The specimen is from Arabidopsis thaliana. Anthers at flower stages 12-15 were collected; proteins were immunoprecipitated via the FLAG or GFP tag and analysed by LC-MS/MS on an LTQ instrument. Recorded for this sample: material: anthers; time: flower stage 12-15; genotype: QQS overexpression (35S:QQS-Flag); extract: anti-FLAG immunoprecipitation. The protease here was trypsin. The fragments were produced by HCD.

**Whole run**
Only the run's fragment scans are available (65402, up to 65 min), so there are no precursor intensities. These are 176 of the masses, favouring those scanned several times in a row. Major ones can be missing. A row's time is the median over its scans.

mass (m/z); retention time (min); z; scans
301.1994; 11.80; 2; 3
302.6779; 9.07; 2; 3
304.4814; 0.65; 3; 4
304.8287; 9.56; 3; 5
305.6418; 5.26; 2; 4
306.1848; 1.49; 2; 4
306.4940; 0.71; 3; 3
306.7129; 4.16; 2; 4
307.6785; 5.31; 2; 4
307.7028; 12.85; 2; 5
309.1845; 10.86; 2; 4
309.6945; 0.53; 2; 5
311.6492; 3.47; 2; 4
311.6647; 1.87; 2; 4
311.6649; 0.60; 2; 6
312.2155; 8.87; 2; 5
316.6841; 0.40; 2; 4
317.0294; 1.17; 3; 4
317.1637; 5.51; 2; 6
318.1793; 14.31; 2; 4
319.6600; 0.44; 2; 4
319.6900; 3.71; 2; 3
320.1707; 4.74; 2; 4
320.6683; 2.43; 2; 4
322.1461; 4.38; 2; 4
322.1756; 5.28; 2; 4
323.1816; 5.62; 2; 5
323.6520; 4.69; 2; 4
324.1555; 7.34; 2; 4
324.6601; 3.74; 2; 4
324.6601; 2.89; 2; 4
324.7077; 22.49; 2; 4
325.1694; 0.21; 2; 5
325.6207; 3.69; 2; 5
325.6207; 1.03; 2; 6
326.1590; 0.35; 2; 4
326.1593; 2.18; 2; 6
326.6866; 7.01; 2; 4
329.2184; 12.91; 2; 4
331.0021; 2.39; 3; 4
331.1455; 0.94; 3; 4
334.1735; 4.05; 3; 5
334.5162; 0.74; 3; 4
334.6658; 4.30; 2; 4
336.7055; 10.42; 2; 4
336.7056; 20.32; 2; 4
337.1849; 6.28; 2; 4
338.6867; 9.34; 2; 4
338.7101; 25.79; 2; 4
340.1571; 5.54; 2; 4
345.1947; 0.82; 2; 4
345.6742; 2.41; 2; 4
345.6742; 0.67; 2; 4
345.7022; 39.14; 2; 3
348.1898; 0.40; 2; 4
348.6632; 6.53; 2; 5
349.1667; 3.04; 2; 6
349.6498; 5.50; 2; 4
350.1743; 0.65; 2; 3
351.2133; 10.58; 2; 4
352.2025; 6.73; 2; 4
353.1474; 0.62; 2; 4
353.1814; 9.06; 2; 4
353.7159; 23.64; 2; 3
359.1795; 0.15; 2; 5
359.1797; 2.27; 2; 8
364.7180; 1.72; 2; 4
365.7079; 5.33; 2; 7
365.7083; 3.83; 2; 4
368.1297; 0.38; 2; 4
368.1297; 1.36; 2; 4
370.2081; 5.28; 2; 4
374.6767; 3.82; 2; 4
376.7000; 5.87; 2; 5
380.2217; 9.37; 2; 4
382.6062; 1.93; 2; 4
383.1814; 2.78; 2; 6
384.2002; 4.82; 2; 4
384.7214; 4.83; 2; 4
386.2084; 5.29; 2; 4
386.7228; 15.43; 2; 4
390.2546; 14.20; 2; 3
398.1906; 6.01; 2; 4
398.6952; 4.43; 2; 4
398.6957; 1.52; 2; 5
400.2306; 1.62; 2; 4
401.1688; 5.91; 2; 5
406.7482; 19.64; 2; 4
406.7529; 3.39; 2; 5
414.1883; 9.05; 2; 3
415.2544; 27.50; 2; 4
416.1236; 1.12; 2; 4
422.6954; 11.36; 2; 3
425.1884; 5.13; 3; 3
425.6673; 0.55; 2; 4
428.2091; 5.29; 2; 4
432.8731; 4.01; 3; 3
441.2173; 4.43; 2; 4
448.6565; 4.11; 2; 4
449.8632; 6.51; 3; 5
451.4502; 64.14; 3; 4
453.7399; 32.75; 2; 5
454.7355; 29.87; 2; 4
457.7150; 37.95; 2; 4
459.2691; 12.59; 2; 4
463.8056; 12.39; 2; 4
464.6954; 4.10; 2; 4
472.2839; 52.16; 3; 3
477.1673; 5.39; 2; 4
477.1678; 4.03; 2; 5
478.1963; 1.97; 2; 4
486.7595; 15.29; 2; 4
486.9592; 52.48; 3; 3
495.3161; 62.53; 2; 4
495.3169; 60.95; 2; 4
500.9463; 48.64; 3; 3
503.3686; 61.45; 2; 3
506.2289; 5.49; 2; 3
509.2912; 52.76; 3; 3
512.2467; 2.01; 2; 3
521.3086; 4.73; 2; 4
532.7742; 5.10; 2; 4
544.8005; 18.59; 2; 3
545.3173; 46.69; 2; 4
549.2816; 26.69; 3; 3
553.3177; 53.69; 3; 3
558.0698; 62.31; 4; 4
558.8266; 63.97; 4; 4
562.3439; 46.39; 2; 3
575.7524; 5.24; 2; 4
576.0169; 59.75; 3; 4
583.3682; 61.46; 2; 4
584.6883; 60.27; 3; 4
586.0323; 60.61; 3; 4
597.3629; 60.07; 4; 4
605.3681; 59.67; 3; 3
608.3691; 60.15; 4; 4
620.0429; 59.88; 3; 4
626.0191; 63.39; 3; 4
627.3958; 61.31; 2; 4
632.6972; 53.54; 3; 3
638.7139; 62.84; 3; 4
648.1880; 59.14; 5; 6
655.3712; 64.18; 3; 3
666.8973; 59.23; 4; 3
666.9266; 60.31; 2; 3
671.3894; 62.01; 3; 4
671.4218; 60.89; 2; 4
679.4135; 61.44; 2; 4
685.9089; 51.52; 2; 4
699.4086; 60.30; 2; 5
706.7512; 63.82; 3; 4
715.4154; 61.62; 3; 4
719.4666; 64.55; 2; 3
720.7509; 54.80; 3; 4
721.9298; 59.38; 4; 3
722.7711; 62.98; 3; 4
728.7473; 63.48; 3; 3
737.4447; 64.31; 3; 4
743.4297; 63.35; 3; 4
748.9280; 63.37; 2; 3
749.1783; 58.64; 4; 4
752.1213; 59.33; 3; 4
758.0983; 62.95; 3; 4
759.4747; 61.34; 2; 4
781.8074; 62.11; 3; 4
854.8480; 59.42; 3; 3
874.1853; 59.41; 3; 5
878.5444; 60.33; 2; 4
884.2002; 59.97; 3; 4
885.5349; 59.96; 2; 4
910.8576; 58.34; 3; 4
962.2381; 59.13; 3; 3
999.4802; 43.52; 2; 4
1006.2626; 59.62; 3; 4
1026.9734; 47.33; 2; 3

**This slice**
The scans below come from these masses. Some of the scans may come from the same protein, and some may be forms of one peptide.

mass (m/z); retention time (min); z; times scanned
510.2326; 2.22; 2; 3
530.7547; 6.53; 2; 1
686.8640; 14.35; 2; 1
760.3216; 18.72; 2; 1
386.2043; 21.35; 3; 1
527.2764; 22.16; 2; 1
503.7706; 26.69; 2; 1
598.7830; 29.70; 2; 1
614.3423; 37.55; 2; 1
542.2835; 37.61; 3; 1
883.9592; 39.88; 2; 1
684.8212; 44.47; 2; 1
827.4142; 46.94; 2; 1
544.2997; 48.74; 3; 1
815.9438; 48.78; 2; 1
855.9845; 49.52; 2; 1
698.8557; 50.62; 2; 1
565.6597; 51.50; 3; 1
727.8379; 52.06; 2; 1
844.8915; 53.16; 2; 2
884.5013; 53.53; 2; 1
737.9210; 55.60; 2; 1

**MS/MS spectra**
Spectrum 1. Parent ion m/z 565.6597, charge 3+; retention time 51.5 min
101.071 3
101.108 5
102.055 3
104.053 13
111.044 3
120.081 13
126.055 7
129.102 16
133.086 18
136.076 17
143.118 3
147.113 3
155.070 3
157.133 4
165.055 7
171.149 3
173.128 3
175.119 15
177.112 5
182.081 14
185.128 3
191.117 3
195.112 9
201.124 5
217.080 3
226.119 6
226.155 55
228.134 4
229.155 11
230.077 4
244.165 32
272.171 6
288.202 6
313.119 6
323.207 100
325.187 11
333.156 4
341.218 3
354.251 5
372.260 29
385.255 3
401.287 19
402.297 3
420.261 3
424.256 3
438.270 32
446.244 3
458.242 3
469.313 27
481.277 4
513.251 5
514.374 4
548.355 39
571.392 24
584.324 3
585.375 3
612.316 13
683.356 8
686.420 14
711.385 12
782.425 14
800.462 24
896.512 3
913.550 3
Explained peaks: y1 175.119, y2 288.202, y3 401.287, y4 514.374, y5 571.392, y6 686.420, y7 800.462, y8 913.550, b3 325.187, b4 424.256, b5 481.277, b6 612.316, b7 711.385, b8 782.425, y8-NH3 896.512, a6 584.324, int PQVGM 513.251, imm(Q) 101.071, imm(M) 104.053
Best candidate: VPQVGMVAINDGILLR (firm)
From: Farnesyl pyrophosphate synthase 1, mitochondrial (FPS1, Q09152)

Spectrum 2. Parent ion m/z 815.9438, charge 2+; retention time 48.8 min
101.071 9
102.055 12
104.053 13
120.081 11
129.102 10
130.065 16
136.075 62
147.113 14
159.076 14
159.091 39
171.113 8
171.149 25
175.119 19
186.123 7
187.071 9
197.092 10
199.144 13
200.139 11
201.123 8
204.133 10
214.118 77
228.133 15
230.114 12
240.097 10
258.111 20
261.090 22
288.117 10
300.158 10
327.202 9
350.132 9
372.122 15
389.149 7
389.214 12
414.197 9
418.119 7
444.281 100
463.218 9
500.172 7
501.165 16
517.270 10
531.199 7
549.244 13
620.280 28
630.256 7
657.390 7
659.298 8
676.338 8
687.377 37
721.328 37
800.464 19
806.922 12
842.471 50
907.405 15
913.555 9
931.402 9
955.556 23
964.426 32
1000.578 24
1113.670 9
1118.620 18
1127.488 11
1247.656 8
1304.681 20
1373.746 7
Explained peaks: y1 147.113, y4 444.281, y6 657.390, y8 842.471, y9 955.556, y10 1118.620, y11 1247.656, y12 1304.681, b2 214.118, b3 327.202, y1-H2O 129.102, b2-NH3 197.092, b6-NH3 659.298, a2 186.123, int GEY 350.132, int NLGE 414.197, int LGEY 463.218, imm(Q) 101.071, imm(E) 102.055, imm(Y) 136.075
Best candidate: VNLGEYIGQNVPSLK (firm)
From: Amidase 1 (AMI1, Q9FR37)

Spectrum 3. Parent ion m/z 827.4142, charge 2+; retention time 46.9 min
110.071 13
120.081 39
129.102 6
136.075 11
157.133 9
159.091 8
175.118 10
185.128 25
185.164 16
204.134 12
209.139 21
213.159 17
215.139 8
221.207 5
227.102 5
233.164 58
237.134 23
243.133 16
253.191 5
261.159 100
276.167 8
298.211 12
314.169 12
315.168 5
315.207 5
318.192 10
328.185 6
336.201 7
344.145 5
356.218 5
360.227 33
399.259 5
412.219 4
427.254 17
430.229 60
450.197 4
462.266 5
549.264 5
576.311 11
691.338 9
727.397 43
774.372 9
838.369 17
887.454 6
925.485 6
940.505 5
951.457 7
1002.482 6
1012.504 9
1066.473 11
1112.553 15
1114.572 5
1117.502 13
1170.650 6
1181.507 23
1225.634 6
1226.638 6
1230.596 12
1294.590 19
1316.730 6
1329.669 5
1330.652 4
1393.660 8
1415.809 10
Explained peaks: y1 175.118, y2 276.167, y4 462.266, y5 576.311, y6 691.338, y7 838.369, y8 951.457, y9 1066.473, y10 1181.507, y11 1294.590, y12 1393.660, b2 261.159, b3 360.227, y7-CH4SO 774.372, y8-CH4SO 887.454, y9-CH4SO 1002.482, y10-CH4SO 1117.502, y11-CH4SO 1230.596, y12-CH4SO 1329.669, a2 233.164, int LV-CO 185.164, int LV 213.159, int VLD 328.185, int LDD 344.145, imm(F) 120.081
Best candidate: FLVLDDIM[Oxidation]DNSVTR (firm)
From: Farnesyl pyrophosphate synthase 1, mitochondrial (FPS1, Q09152) (or a close relative)

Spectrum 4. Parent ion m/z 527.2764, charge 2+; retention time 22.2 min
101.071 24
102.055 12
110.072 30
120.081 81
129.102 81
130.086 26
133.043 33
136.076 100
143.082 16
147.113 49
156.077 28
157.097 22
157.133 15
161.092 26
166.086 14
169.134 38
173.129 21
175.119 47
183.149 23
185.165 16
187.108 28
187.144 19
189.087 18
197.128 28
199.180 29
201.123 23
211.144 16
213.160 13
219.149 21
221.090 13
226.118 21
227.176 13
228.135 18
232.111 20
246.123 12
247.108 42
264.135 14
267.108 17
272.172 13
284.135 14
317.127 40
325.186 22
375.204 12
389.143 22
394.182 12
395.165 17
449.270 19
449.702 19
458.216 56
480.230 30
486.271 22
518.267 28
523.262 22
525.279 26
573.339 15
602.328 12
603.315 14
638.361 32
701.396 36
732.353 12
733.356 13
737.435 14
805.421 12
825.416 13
Explained peaks: y1 156.077, y2 284.135, y4 525.279, y5 638.361, y6 737.435, b2 157.097, b3 317.127, y2-NH3 267.108, y3-H2O 394.182, y3-NH3 395.165, a2 129.102, p-H2O²⁺ 518.267, int C[Carbamidomethyl]VLL 486.271, imm(Q) 101.071, imm(H) 110.072, imm(C(cam)) 133.043
Best candidate: VGC[Carbamidomethyl]VLLQQH (firm)
From: Amidase 1 (AMI1, Q9FR37)

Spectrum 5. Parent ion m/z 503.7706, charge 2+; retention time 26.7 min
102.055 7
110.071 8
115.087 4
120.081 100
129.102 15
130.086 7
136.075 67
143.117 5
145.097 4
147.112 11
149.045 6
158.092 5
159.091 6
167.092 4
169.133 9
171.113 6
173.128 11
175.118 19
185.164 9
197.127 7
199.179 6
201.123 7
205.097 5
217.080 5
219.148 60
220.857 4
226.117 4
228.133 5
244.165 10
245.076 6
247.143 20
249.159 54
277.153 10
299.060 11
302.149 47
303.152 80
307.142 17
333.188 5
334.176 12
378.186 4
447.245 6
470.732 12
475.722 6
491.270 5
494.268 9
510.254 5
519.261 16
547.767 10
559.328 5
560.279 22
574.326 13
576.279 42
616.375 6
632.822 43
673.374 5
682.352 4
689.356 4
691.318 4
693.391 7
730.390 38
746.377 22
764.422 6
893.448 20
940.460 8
Explained peaks: y1 147.112, y2 307.142, y5 560.279, y6 673.374, y7 730.390, y8 893.448, b2 277.153, b3 334.176, y1-H2O 129.102, y1-NH3 130.086, a2 249.159, int GLG 228.133, imm(Y) 136.075
Best candidate: IYGLGPVC[Carbamidomethyl]K (good); else LGNDIFTAR (speculative)

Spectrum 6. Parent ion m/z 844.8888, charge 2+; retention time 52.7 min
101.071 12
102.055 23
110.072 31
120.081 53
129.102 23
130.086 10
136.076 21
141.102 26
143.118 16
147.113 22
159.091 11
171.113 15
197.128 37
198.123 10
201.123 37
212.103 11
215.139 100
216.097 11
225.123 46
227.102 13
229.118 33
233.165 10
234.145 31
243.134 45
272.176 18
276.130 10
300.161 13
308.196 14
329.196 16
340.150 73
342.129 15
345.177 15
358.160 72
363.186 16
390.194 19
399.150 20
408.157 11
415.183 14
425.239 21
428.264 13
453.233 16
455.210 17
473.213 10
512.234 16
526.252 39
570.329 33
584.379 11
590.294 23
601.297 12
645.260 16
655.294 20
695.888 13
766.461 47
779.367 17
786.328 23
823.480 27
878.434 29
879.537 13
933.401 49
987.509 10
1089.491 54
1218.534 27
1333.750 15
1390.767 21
Explained peaks: y1 147.113, y2 234.145, y3 363.186, y4 526.252, y5 655.294, y6 786.328, y7 933.401, y9 1089.491, y10 1218.534, b2 243.134, b3 358.160, y1-H2O 129.102, y1-NH3 130.086, y3-H2O 345.177, b2-H2O 225.123, b3-H2O 340.150, b4-H2O 453.233, a1 102.055, a2 215.139, int LD-CO 201.123, int LD 229.118, int FME 408.157, int DLEG 415.183, imm(F) 120.081, imm(Y) 136.076
Best candidate: ELDLEGVFMEYESK (firm)
From: Farnesyl pyrophosphate synthase 1, mitochondrial (FPS1, Q09152)

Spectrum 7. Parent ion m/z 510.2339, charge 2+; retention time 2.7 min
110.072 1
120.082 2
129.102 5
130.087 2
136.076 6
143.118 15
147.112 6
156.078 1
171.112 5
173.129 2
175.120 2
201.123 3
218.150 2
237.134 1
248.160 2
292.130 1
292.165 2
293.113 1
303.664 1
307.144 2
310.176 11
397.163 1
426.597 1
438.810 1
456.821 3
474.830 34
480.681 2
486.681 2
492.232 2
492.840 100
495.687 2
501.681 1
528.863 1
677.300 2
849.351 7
Explained peaks: y1 147.112, y2 307.144, y6 677.300, y8 849.351, b2 171.112, y1-H2O 129.102, y1-NH3 130.087, a2 143.118
Best candidate: AVGDANNAC[Carbamidomethyl]K (good)
From: Protein DUF642 L-GALACTONO-1,4-LACTONE-RESPONSIVE GENE 2 (DGR2, Q94F20)

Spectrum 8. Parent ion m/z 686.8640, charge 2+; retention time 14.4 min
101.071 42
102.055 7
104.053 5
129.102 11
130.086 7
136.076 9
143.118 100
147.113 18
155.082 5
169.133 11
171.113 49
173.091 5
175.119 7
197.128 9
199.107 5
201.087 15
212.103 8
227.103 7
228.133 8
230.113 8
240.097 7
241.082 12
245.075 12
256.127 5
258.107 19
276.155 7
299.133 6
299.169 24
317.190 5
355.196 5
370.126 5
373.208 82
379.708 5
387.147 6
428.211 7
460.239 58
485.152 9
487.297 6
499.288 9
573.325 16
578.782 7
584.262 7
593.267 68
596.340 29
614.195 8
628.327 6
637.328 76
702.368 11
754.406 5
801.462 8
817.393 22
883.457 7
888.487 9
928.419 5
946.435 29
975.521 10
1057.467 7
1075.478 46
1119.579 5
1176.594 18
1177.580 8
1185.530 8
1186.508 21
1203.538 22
Explained peaks: y1 175.119, y3 317.190, y5 487.297, y9 801.462, y10 888.487, y11 975.521, y13 1119.579, y14 1176.594, y15²⁺ 637.328, b2 197.128, y15-H2O²⁺ 628.327, a2 169.133
Best candidate: VPGGSSSGSAVAVAAR (firm)
From: Amidase 1 (AMI1, Q9FR37)
Apparently also in the isolation window: AEMGVEGTPPPASK/2 at m/z 685.83, with y1 147.113, b2 201.087, y5 499.288, y6 596.340, y8 754.406, y9 883.457

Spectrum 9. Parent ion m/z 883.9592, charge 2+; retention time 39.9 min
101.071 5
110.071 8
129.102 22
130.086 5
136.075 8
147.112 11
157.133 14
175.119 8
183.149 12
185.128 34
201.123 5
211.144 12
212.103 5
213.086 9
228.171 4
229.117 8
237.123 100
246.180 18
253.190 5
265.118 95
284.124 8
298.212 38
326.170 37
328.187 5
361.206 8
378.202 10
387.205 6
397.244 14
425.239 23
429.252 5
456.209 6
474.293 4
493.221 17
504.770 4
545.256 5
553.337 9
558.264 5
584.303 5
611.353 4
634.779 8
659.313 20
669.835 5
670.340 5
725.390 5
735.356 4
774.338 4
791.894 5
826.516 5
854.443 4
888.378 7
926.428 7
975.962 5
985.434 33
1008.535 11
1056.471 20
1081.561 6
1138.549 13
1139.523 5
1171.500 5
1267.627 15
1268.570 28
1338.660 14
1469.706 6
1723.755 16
Explained peaks: y1 147.112, y2 246.180, y3 361.206, y4 474.293, y5 611.353, y6 725.390, y7 854.443, y9 1081.561, y11 1267.627, y12 1338.660, y12²⁺ 669.835, y13 1469.706, y13²⁺ 735.356, y14²⁺ 791.894, b2 185.128, b3 298.212, b4 429.252, y1-H2O 129.102, y1-NH3 130.086, y2-H2O 228.171, b11-H2O 1138.549, a2 157.133, int IDV 328.187, imm(H) 110.071, y12²⁺ 13C 670.340
Best candidate: ALLMAGENLENHIDVK (firm)
From: Farnesyl pyrophosphate synthase 1, mitochondrial (FPS1, Q09152)

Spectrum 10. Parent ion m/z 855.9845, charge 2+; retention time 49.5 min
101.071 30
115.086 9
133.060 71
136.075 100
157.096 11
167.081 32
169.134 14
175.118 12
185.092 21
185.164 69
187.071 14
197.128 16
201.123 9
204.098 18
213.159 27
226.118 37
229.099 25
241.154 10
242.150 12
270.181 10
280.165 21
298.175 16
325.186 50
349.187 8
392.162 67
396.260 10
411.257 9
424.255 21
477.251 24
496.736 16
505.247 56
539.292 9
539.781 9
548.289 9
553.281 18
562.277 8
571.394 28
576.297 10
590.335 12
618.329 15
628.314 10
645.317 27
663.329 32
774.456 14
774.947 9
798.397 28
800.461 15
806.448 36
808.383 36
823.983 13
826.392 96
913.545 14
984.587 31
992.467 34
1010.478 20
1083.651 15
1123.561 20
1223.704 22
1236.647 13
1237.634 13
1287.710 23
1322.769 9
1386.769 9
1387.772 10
Compared with scan 1, this peptide measures about 16.00 Da heavier. The peaks in common include that scan's b3, b4, y1, y5, y7 and y8. Moved by the same mass: that scan's b6 to 628.314.
Explained peaks: y1 175.118, y5 571.394, y7 800.461, y8 913.545, y9 984.587, y10 1083.651, y12 1287.710, y13 1386.769, y15²⁺ 806.448, b2 197.128, b3 325.186, b4 424.255, b6 628.314, y12-CH4SO 1223.704, a2 169.134, a4 396.260, p-CH4SO²⁺ 823.983, imm(Q) 101.071, y13 13C 1387.772
Best candidate: VPQVGM[Oxidation]VAINDGILLR (firm)
From: Farnesyl pyrophosphate synthase 1, mitochondrial (FPS1, Q09152)

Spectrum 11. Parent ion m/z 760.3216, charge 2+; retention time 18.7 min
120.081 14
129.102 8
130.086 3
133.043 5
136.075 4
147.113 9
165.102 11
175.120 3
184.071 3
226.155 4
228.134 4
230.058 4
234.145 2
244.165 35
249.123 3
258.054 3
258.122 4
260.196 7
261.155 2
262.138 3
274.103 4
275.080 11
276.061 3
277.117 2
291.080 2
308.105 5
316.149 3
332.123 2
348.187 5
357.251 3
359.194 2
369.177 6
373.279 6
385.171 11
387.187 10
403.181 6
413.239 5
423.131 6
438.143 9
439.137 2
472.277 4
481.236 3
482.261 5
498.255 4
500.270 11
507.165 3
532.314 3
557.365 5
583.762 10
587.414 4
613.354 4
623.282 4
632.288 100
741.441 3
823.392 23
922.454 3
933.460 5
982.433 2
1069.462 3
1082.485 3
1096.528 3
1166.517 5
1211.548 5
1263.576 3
Explained peaks: y1 147.113, y2 261.155, y4 481.236, y8 823.392, y9 922.454, y10 1082.485, y11²⁺ 623.282, b2 275.080, b3 438.143, y1-H2O 129.102, y1-NH3 130.086, b2-NH3 258.054, a1 133.043, imm(Y) 136.075
Best candidate: C[Carbamidomethyl]NYC[Carbamidomethyl]VPSGTYGNK (firm)
From: Gibberellin-regulated protein 10 (GASA10, Q8LFM2)
Apparently also in the isolation window: WAPPSSGGGGASGGGYR/2 at m/z 760.85, with y1 175.120, b2 258.122, y12 982.433, b13 1069.462, y14 1166.517, y15 1263.576

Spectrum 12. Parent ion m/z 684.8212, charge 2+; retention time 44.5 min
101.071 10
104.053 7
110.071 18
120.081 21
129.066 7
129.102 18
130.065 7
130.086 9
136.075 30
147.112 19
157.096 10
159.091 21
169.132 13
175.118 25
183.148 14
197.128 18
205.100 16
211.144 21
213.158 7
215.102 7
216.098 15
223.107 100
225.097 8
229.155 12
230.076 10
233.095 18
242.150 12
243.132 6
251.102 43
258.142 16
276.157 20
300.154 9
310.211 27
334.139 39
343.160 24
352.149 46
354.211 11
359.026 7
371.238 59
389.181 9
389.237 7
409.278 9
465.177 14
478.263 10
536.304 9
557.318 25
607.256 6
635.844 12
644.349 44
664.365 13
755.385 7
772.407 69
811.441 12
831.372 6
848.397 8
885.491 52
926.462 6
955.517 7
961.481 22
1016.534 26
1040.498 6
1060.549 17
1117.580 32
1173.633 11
Explained peaks: y1 147.112, y2 276.157, y3 389.237, y4 536.304, y6 664.365, y7 811.441, y8 926.462, y9 1040.498, b2 215.102, y1-H2O 129.102, y1-NH3 130.086, y2-H2O 258.142, imm(F) 120.081
Best candidate: [Acetyl]-ATNNDFGAFIEK (good)
From: Amidase 1 (AMI1, Q9FR37)
Apparently also in the isolation window: SYTMLQSWPVR/2 at m/z 684.34, with y1 175.118, b2 251.102, b3 352.149, y3 371.238, y4 557.318, y5 644.349, y6 772.407, y7 885.491, y8 1016.534, y9 1117.580

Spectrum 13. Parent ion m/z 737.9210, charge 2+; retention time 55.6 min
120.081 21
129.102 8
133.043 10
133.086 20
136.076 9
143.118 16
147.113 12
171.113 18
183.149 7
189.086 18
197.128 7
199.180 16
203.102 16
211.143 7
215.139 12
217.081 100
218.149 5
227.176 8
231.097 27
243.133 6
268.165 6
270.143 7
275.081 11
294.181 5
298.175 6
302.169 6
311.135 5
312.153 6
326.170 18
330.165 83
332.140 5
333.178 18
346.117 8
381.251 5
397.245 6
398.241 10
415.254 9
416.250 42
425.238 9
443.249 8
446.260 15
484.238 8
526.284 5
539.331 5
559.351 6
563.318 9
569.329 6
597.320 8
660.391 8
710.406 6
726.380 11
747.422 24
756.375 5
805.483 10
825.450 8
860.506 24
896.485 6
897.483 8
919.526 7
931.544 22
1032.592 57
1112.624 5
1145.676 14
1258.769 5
Explained peaks: y1 147.113, y3 333.178, y4 446.260, y6 660.391, y7 747.422, y8 860.506, y9 931.544, y10 1032.592, y11 1145.676, y12 1258.769, b2 217.081, b3 330.165, b4 443.249, y1-H2O 129.102, b3-H2O 312.153, b4-H2O 425.238, b5-H2O 526.284, b6-H2O 597.320, b7-H2O 710.406, a2 189.086, a3 302.169, a4 415.254, int LG-CO 143.118, int LG 171.113, int IT-H2O 197.128, int LI-CO 199.180, int IT 215.139, int LI 227.176, int EL 243.133
Best candidate: SELITALSTLLGEK (firm)
From: Amidase 1 (AMI1, Q9FR37)

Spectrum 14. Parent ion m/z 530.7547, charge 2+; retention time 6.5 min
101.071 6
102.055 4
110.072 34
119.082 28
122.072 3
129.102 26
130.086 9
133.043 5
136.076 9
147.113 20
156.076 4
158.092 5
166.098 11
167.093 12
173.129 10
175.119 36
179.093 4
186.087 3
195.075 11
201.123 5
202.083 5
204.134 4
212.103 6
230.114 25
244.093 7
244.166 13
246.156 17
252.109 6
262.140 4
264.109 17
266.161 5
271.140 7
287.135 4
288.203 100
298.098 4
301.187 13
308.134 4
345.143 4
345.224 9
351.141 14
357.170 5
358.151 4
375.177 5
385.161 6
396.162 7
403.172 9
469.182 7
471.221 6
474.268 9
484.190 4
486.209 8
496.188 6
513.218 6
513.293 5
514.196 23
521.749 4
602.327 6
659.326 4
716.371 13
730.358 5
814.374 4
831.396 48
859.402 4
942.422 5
Explained peaks: y1 175.119, y2 246.156, y3 345.224, y4 474.268, y5 602.327, y6 716.371, y7 831.396, b2 230.114, b3 345.143, y1-NH3 158.092, y7-NH3 814.374, y8-NH3 942.422, y8-H2O²⁺ 471.221, b2-H2O 212.103, p-H2O²⁺ 521.749, imm(Q) 101.071, imm(E) 102.055
Best candidate: TQDNQEVAR (firm)
From: UDP-glucuronate 4-epimerase 6 (GAE6, Q9LIS3)

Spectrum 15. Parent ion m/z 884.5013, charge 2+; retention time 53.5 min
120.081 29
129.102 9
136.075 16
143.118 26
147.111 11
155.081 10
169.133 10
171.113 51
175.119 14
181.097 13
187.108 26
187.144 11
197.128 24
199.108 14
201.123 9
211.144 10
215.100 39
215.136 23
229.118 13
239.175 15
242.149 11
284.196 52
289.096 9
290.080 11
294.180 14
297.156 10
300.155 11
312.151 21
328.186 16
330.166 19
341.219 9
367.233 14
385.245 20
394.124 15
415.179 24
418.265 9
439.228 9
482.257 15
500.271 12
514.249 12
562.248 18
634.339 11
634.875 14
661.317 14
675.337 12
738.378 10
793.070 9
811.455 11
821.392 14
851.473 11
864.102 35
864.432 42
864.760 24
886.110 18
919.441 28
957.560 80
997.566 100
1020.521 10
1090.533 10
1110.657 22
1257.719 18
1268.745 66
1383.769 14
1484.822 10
Explained peaks: y1 147.111, y4 418.265, y6 634.339, y9 957.560, y12 1268.745, y12²⁺ 634.875, y13 1383.769, y14 1484.822, b2 171.113, b3 284.196, b4 385.245, b5 500.271, b8 811.455, y1-H2O 129.102, b4-H2O 367.233, b5-H2O 482.257, a2 143.118, int LTD 330.166, int TDPT 415.179
Best candidate: GLLTDPTLPLLTDSALK (good)
From: Chloroplastic import inner membrane translocase subunit HP30-1 (HP30-1, Q9SCK3)

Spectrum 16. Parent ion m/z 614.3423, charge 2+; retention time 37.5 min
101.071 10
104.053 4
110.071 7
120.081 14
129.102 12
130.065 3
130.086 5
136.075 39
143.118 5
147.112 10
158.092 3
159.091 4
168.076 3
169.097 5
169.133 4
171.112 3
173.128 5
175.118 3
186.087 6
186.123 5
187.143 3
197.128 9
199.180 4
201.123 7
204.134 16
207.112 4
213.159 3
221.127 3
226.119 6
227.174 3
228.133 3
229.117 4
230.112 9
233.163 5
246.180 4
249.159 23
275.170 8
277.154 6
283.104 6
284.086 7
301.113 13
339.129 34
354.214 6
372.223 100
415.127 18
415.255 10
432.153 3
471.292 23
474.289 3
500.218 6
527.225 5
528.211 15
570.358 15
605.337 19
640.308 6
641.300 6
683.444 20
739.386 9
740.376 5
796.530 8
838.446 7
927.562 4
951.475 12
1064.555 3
Explained peaks: y1 147.112, y2 204.134, y3 275.170, y4 372.223, y5 471.292, y6 570.358, y7 683.444, y8 796.530, y9 927.562, b2 186.087, b3 301.113, b4 432.153, y1-H2O 129.102, y1-NH3 130.086, y2-H2O 186.123, y4-H2O 354.214, b2-H2O 168.076, b3-H2O 283.104, b3-NH3 284.086, b4-NH3 415.127, b5-H2O 527.225, b5-NH3 528.211, b6-H2O 640.308, b6-NH3 641.300, b8-H2O 838.446, a1 101.071, a2 158.092, p-H2O²⁺ 605.337, int PA 169.097, int VP-CO 169.133, int VP 197.128, int LL-CO 199.180, int LV 213.159, int PAG 226.119, int LL 227.174, imm(M) 104.053
Best candidate: QGDMLLVVPAGK (firm)
From: Protein DUF642 L-GALACTONO-1,4-LACTONE-RESPONSIVE GENE 2 (DGR2, Q94F20) (or a close relative)

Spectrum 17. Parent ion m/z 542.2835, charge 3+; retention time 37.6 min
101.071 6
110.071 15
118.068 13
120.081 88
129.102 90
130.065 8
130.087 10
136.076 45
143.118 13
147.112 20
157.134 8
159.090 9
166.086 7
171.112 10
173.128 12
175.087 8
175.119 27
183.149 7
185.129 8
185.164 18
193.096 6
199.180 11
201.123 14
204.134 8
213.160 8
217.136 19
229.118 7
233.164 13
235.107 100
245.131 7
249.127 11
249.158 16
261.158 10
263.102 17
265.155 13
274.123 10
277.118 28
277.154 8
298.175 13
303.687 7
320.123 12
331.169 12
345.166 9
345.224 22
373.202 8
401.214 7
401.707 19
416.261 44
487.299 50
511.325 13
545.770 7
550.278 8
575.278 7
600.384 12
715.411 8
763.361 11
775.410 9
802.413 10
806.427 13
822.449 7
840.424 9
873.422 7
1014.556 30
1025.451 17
Explained peaks: y1 175.119, y3 345.224, y4 416.261, y5 487.299, y6 600.384, y7 715.411, y10 1014.556, b2 263.102, b3 320.123, b9 1025.451, a2 235.107, int GL-CO 143.118, int LA-CO 157.134, int GL 171.112, int LA 185.129, int DL-CO 201.123, int DL 229.118, imm(F) 120.081, imm(Y) 136.076
Best candidate: DFGYKPTTDLAAGLR (firm)
From: UDP-glucuronate 4-epimerase 6 (GAE6, Q9LIS3)

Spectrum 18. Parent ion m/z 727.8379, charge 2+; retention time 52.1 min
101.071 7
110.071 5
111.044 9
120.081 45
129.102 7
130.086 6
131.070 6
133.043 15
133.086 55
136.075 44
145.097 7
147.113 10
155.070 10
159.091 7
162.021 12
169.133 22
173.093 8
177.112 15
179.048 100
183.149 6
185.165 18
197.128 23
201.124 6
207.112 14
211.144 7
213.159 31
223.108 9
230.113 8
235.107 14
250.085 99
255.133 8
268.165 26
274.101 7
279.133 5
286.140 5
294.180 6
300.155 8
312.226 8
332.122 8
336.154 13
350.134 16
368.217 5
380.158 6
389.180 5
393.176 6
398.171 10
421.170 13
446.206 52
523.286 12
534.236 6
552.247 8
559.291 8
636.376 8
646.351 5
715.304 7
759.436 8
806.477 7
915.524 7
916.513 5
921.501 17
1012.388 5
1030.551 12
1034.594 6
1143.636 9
Explained peaks: y1 179.048, y2 250.085, y4 446.206, y5 559.291, b2 173.093, b3 336.154, b6-H2O 715.304, a2 145.097, int PVA 268.165, int AYY 398.171, imm(F) 120.081, imm(C(cam)) 133.043, imm(Y) 136.075
Best candidate: TAYYSFYLPVAC[Carbamidomethyl] (firm)
From: Farnesyl pyrophosphate synthase 1, mitochondrial (FPS1, Q09152) (or a close relative)

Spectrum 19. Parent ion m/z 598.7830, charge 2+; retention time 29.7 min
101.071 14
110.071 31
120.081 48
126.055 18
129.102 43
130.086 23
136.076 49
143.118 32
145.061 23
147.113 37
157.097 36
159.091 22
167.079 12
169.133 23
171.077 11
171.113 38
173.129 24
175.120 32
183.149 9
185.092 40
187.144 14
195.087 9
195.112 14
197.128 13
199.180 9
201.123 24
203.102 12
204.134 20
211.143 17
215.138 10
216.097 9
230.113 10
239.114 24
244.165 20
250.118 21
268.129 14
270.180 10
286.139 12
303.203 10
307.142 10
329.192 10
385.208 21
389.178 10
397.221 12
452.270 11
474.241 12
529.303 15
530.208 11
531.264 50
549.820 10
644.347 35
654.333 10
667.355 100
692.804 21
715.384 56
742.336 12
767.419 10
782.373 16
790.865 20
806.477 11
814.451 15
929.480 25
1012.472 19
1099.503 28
Explained peaks: y1 175.120, y5 667.355, y8 1012.472, y9 1099.503, b2 185.092, b3 286.139, b5 530.208, b2-H2O 167.079, b3-H2O 268.129, a2 157.097, imm(F) 120.081
Best candidate: PSTEDPFFTR (firm)
From: Chloroplastic import inner membrane translocase subunit HP30-1 (HP30-1, Q9SCK3)

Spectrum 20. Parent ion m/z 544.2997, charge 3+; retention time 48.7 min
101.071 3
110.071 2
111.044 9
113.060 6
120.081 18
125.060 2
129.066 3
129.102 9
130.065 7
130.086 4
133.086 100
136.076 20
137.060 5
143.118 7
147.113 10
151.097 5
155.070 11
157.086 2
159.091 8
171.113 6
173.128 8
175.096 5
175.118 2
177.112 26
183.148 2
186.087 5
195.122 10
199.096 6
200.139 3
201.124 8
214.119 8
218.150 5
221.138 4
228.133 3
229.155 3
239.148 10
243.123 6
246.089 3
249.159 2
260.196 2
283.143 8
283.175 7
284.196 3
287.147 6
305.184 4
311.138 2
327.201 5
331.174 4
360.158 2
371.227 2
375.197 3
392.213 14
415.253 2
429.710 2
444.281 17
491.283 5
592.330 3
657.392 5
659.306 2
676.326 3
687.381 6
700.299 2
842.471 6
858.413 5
The same neutral mass as scan 2, at another charge and at about the same time. The peaks in common include scan 2's b2, b3, y1, y4, y6 and y8.
Explained peaks: y1 147.113, y2 260.196, y4 444.281, y6 657.392, y8 842.471, b2 214.119, b3 327.201, b6 676.326, y1-H2O 129.102, y1-NH3 130.086, b6-NH3 659.306, imm(Q) 101.071, imm(Y) 136.076
Best candidate: VNLGEYIGQNVPSLK (firm)
From: Amidase 1 (AMI1, Q9FR37)

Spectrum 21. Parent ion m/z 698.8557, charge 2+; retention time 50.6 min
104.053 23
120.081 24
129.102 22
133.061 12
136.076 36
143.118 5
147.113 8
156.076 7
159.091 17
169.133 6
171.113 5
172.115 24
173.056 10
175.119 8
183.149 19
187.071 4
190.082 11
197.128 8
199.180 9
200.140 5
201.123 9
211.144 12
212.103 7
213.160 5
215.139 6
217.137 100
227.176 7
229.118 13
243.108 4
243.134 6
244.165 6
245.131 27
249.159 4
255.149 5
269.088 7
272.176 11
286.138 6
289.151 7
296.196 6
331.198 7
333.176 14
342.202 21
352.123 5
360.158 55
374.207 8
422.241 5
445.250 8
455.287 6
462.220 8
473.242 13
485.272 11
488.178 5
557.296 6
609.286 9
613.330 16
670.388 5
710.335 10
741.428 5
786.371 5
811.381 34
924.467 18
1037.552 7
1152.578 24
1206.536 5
Explained peaks: y1 147.113, y3 333.176, y4 462.220, y5 609.286, y6 710.335, y7 811.381, y8 924.467, y9 1037.552, y10 1152.578, b2 245.131, b3 360.158, b4 473.242, y1-H2O 129.102, a2 217.137, a4 445.250, int EG 187.071, int IT-H2O 197.128, int LI-CO 199.180, int ID-CO 201.123, int IT 215.139, int LI 227.176, int ID 229.118, int IDL 342.202, int IDLI 455.287, imm(M) 104.053, imm(F) 120.081
Best candidate: MIDLITTFEGEK (firm)
From: Farnesyl pyrophosphate synthase 1, mitochondrial (FPS1, Q09152)

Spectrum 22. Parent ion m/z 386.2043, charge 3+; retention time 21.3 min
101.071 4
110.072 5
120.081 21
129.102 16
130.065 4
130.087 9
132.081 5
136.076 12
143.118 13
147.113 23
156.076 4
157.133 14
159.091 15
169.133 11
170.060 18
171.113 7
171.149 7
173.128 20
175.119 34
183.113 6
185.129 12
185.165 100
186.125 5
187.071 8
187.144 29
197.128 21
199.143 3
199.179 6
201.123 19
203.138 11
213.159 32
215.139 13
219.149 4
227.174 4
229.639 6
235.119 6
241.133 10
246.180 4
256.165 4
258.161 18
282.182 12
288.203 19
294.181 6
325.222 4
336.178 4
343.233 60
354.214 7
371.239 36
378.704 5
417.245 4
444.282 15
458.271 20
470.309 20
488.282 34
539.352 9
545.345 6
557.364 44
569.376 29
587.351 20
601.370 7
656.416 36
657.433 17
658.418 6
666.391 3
Explained peaks: y1 147.113, y2 294.181, y6²⁺ 378.704, b2 215.139, y1-H2O 129.102, y1-NH3 130.087, b2-H2O 197.128, a2 187.144, imm(H) 110.072, imm(F) 120.081
Best candidate: TLGEVPHEFK (good)
From: Protein SWEETIE (SWEETIE, F4HRS2)

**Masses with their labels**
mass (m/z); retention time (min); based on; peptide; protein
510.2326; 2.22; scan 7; AVGDANNAC[Carbamidomethyl]K; DGR2
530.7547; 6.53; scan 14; TQDNQEVAR; GAE6
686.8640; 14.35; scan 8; VPGGSSSGSAVAVAAR; AMI1
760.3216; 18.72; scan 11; C[Carbamidomethyl]NYC[Carbamidomethyl]VPSGTYGNK; GASA10
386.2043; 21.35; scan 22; TLGEVPHEFK; SWEETIE
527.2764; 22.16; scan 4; VGC[Carbamidomethyl]VLLQQH; AMI1
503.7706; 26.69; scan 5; IYGLGPVC[Carbamidomethyl]K; -
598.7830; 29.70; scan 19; PSTEDPFFTR; HP30-1
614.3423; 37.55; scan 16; QGDMLLVVPAGK; DGR2 (or a close relative)
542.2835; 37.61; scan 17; DFGYKPTTDLAAGLR; GAE6
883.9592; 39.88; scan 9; ALLMAGENLENHIDVK; FPS1
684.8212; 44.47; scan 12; [Acetyl]-ATNNDFGAFIEK; AMI1
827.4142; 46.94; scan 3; FLVLDDIM[Oxidation]DNSVTR; FPS1 (or a close relative)
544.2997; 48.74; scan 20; VNLGEYIGQNVPSLK; AMI1
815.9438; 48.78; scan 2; VNLGEYIGQNVPSLK; AMI1
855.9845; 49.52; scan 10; VPQVGM[Oxidation]VAINDGILLR; FPS1
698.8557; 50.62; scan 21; MIDLITTFEGEK; FPS1
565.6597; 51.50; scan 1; VPQVGMVAINDGILLR; FPS1
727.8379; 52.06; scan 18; TAYYSFYLPVAC[Carbamidomethyl]; FPS1 (or a close relative)
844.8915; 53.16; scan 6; ELDLEGVFMEYESK; FPS1
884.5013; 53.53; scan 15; GLLTDPTLPLLTDSALK; HP30-1
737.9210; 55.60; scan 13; SELITALSTLLGEK; AMI1

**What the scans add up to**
- Scans 1, 3, 6, 9, 10, 18 and 21: 6 peptides of Farnesyl pyrophosphate synthase 1, mitochondrial (FPS1, Q09152). These scans cover residues 131-144, 153-168, 204-215, 233-260 and 338-351 of its 384 residues. 2 of the peptides could also come from a close relative.
- Scans 2, 4, 8, 12, 13 and 20: 5 peptides of Amidase 1 (AMI1, Q9FR37). These scans cover residues 2-13, 109-124, 185-193, 241-255 and 331-344 of its 425 residues.
- Scans 7 and 16: 2 peptides of Protein DUF642 L-GALACTONO-1,4-LACTONE-RESPONSIVE GENE 2 (DGR2, Q94F20). These scans cover residues 74-85 and 285-294 of its 369 residues. 1 of the peptides could also come from a close relative.
- Scans 14 and 17: 2 peptides of UDP-glucuronate 4-epimerase 6 (GAE6, Q9LIS3). These scans cover residues 322-330 and 419-433 of its 460 residues.
- Scans 15 and 19: 2 peptides of Chloroplastic import inner membrane translocase subunit HP30-1 (HP30-1, Q9SCK3). These scans cover residues 189-198 and 218-234 of its 261 residues.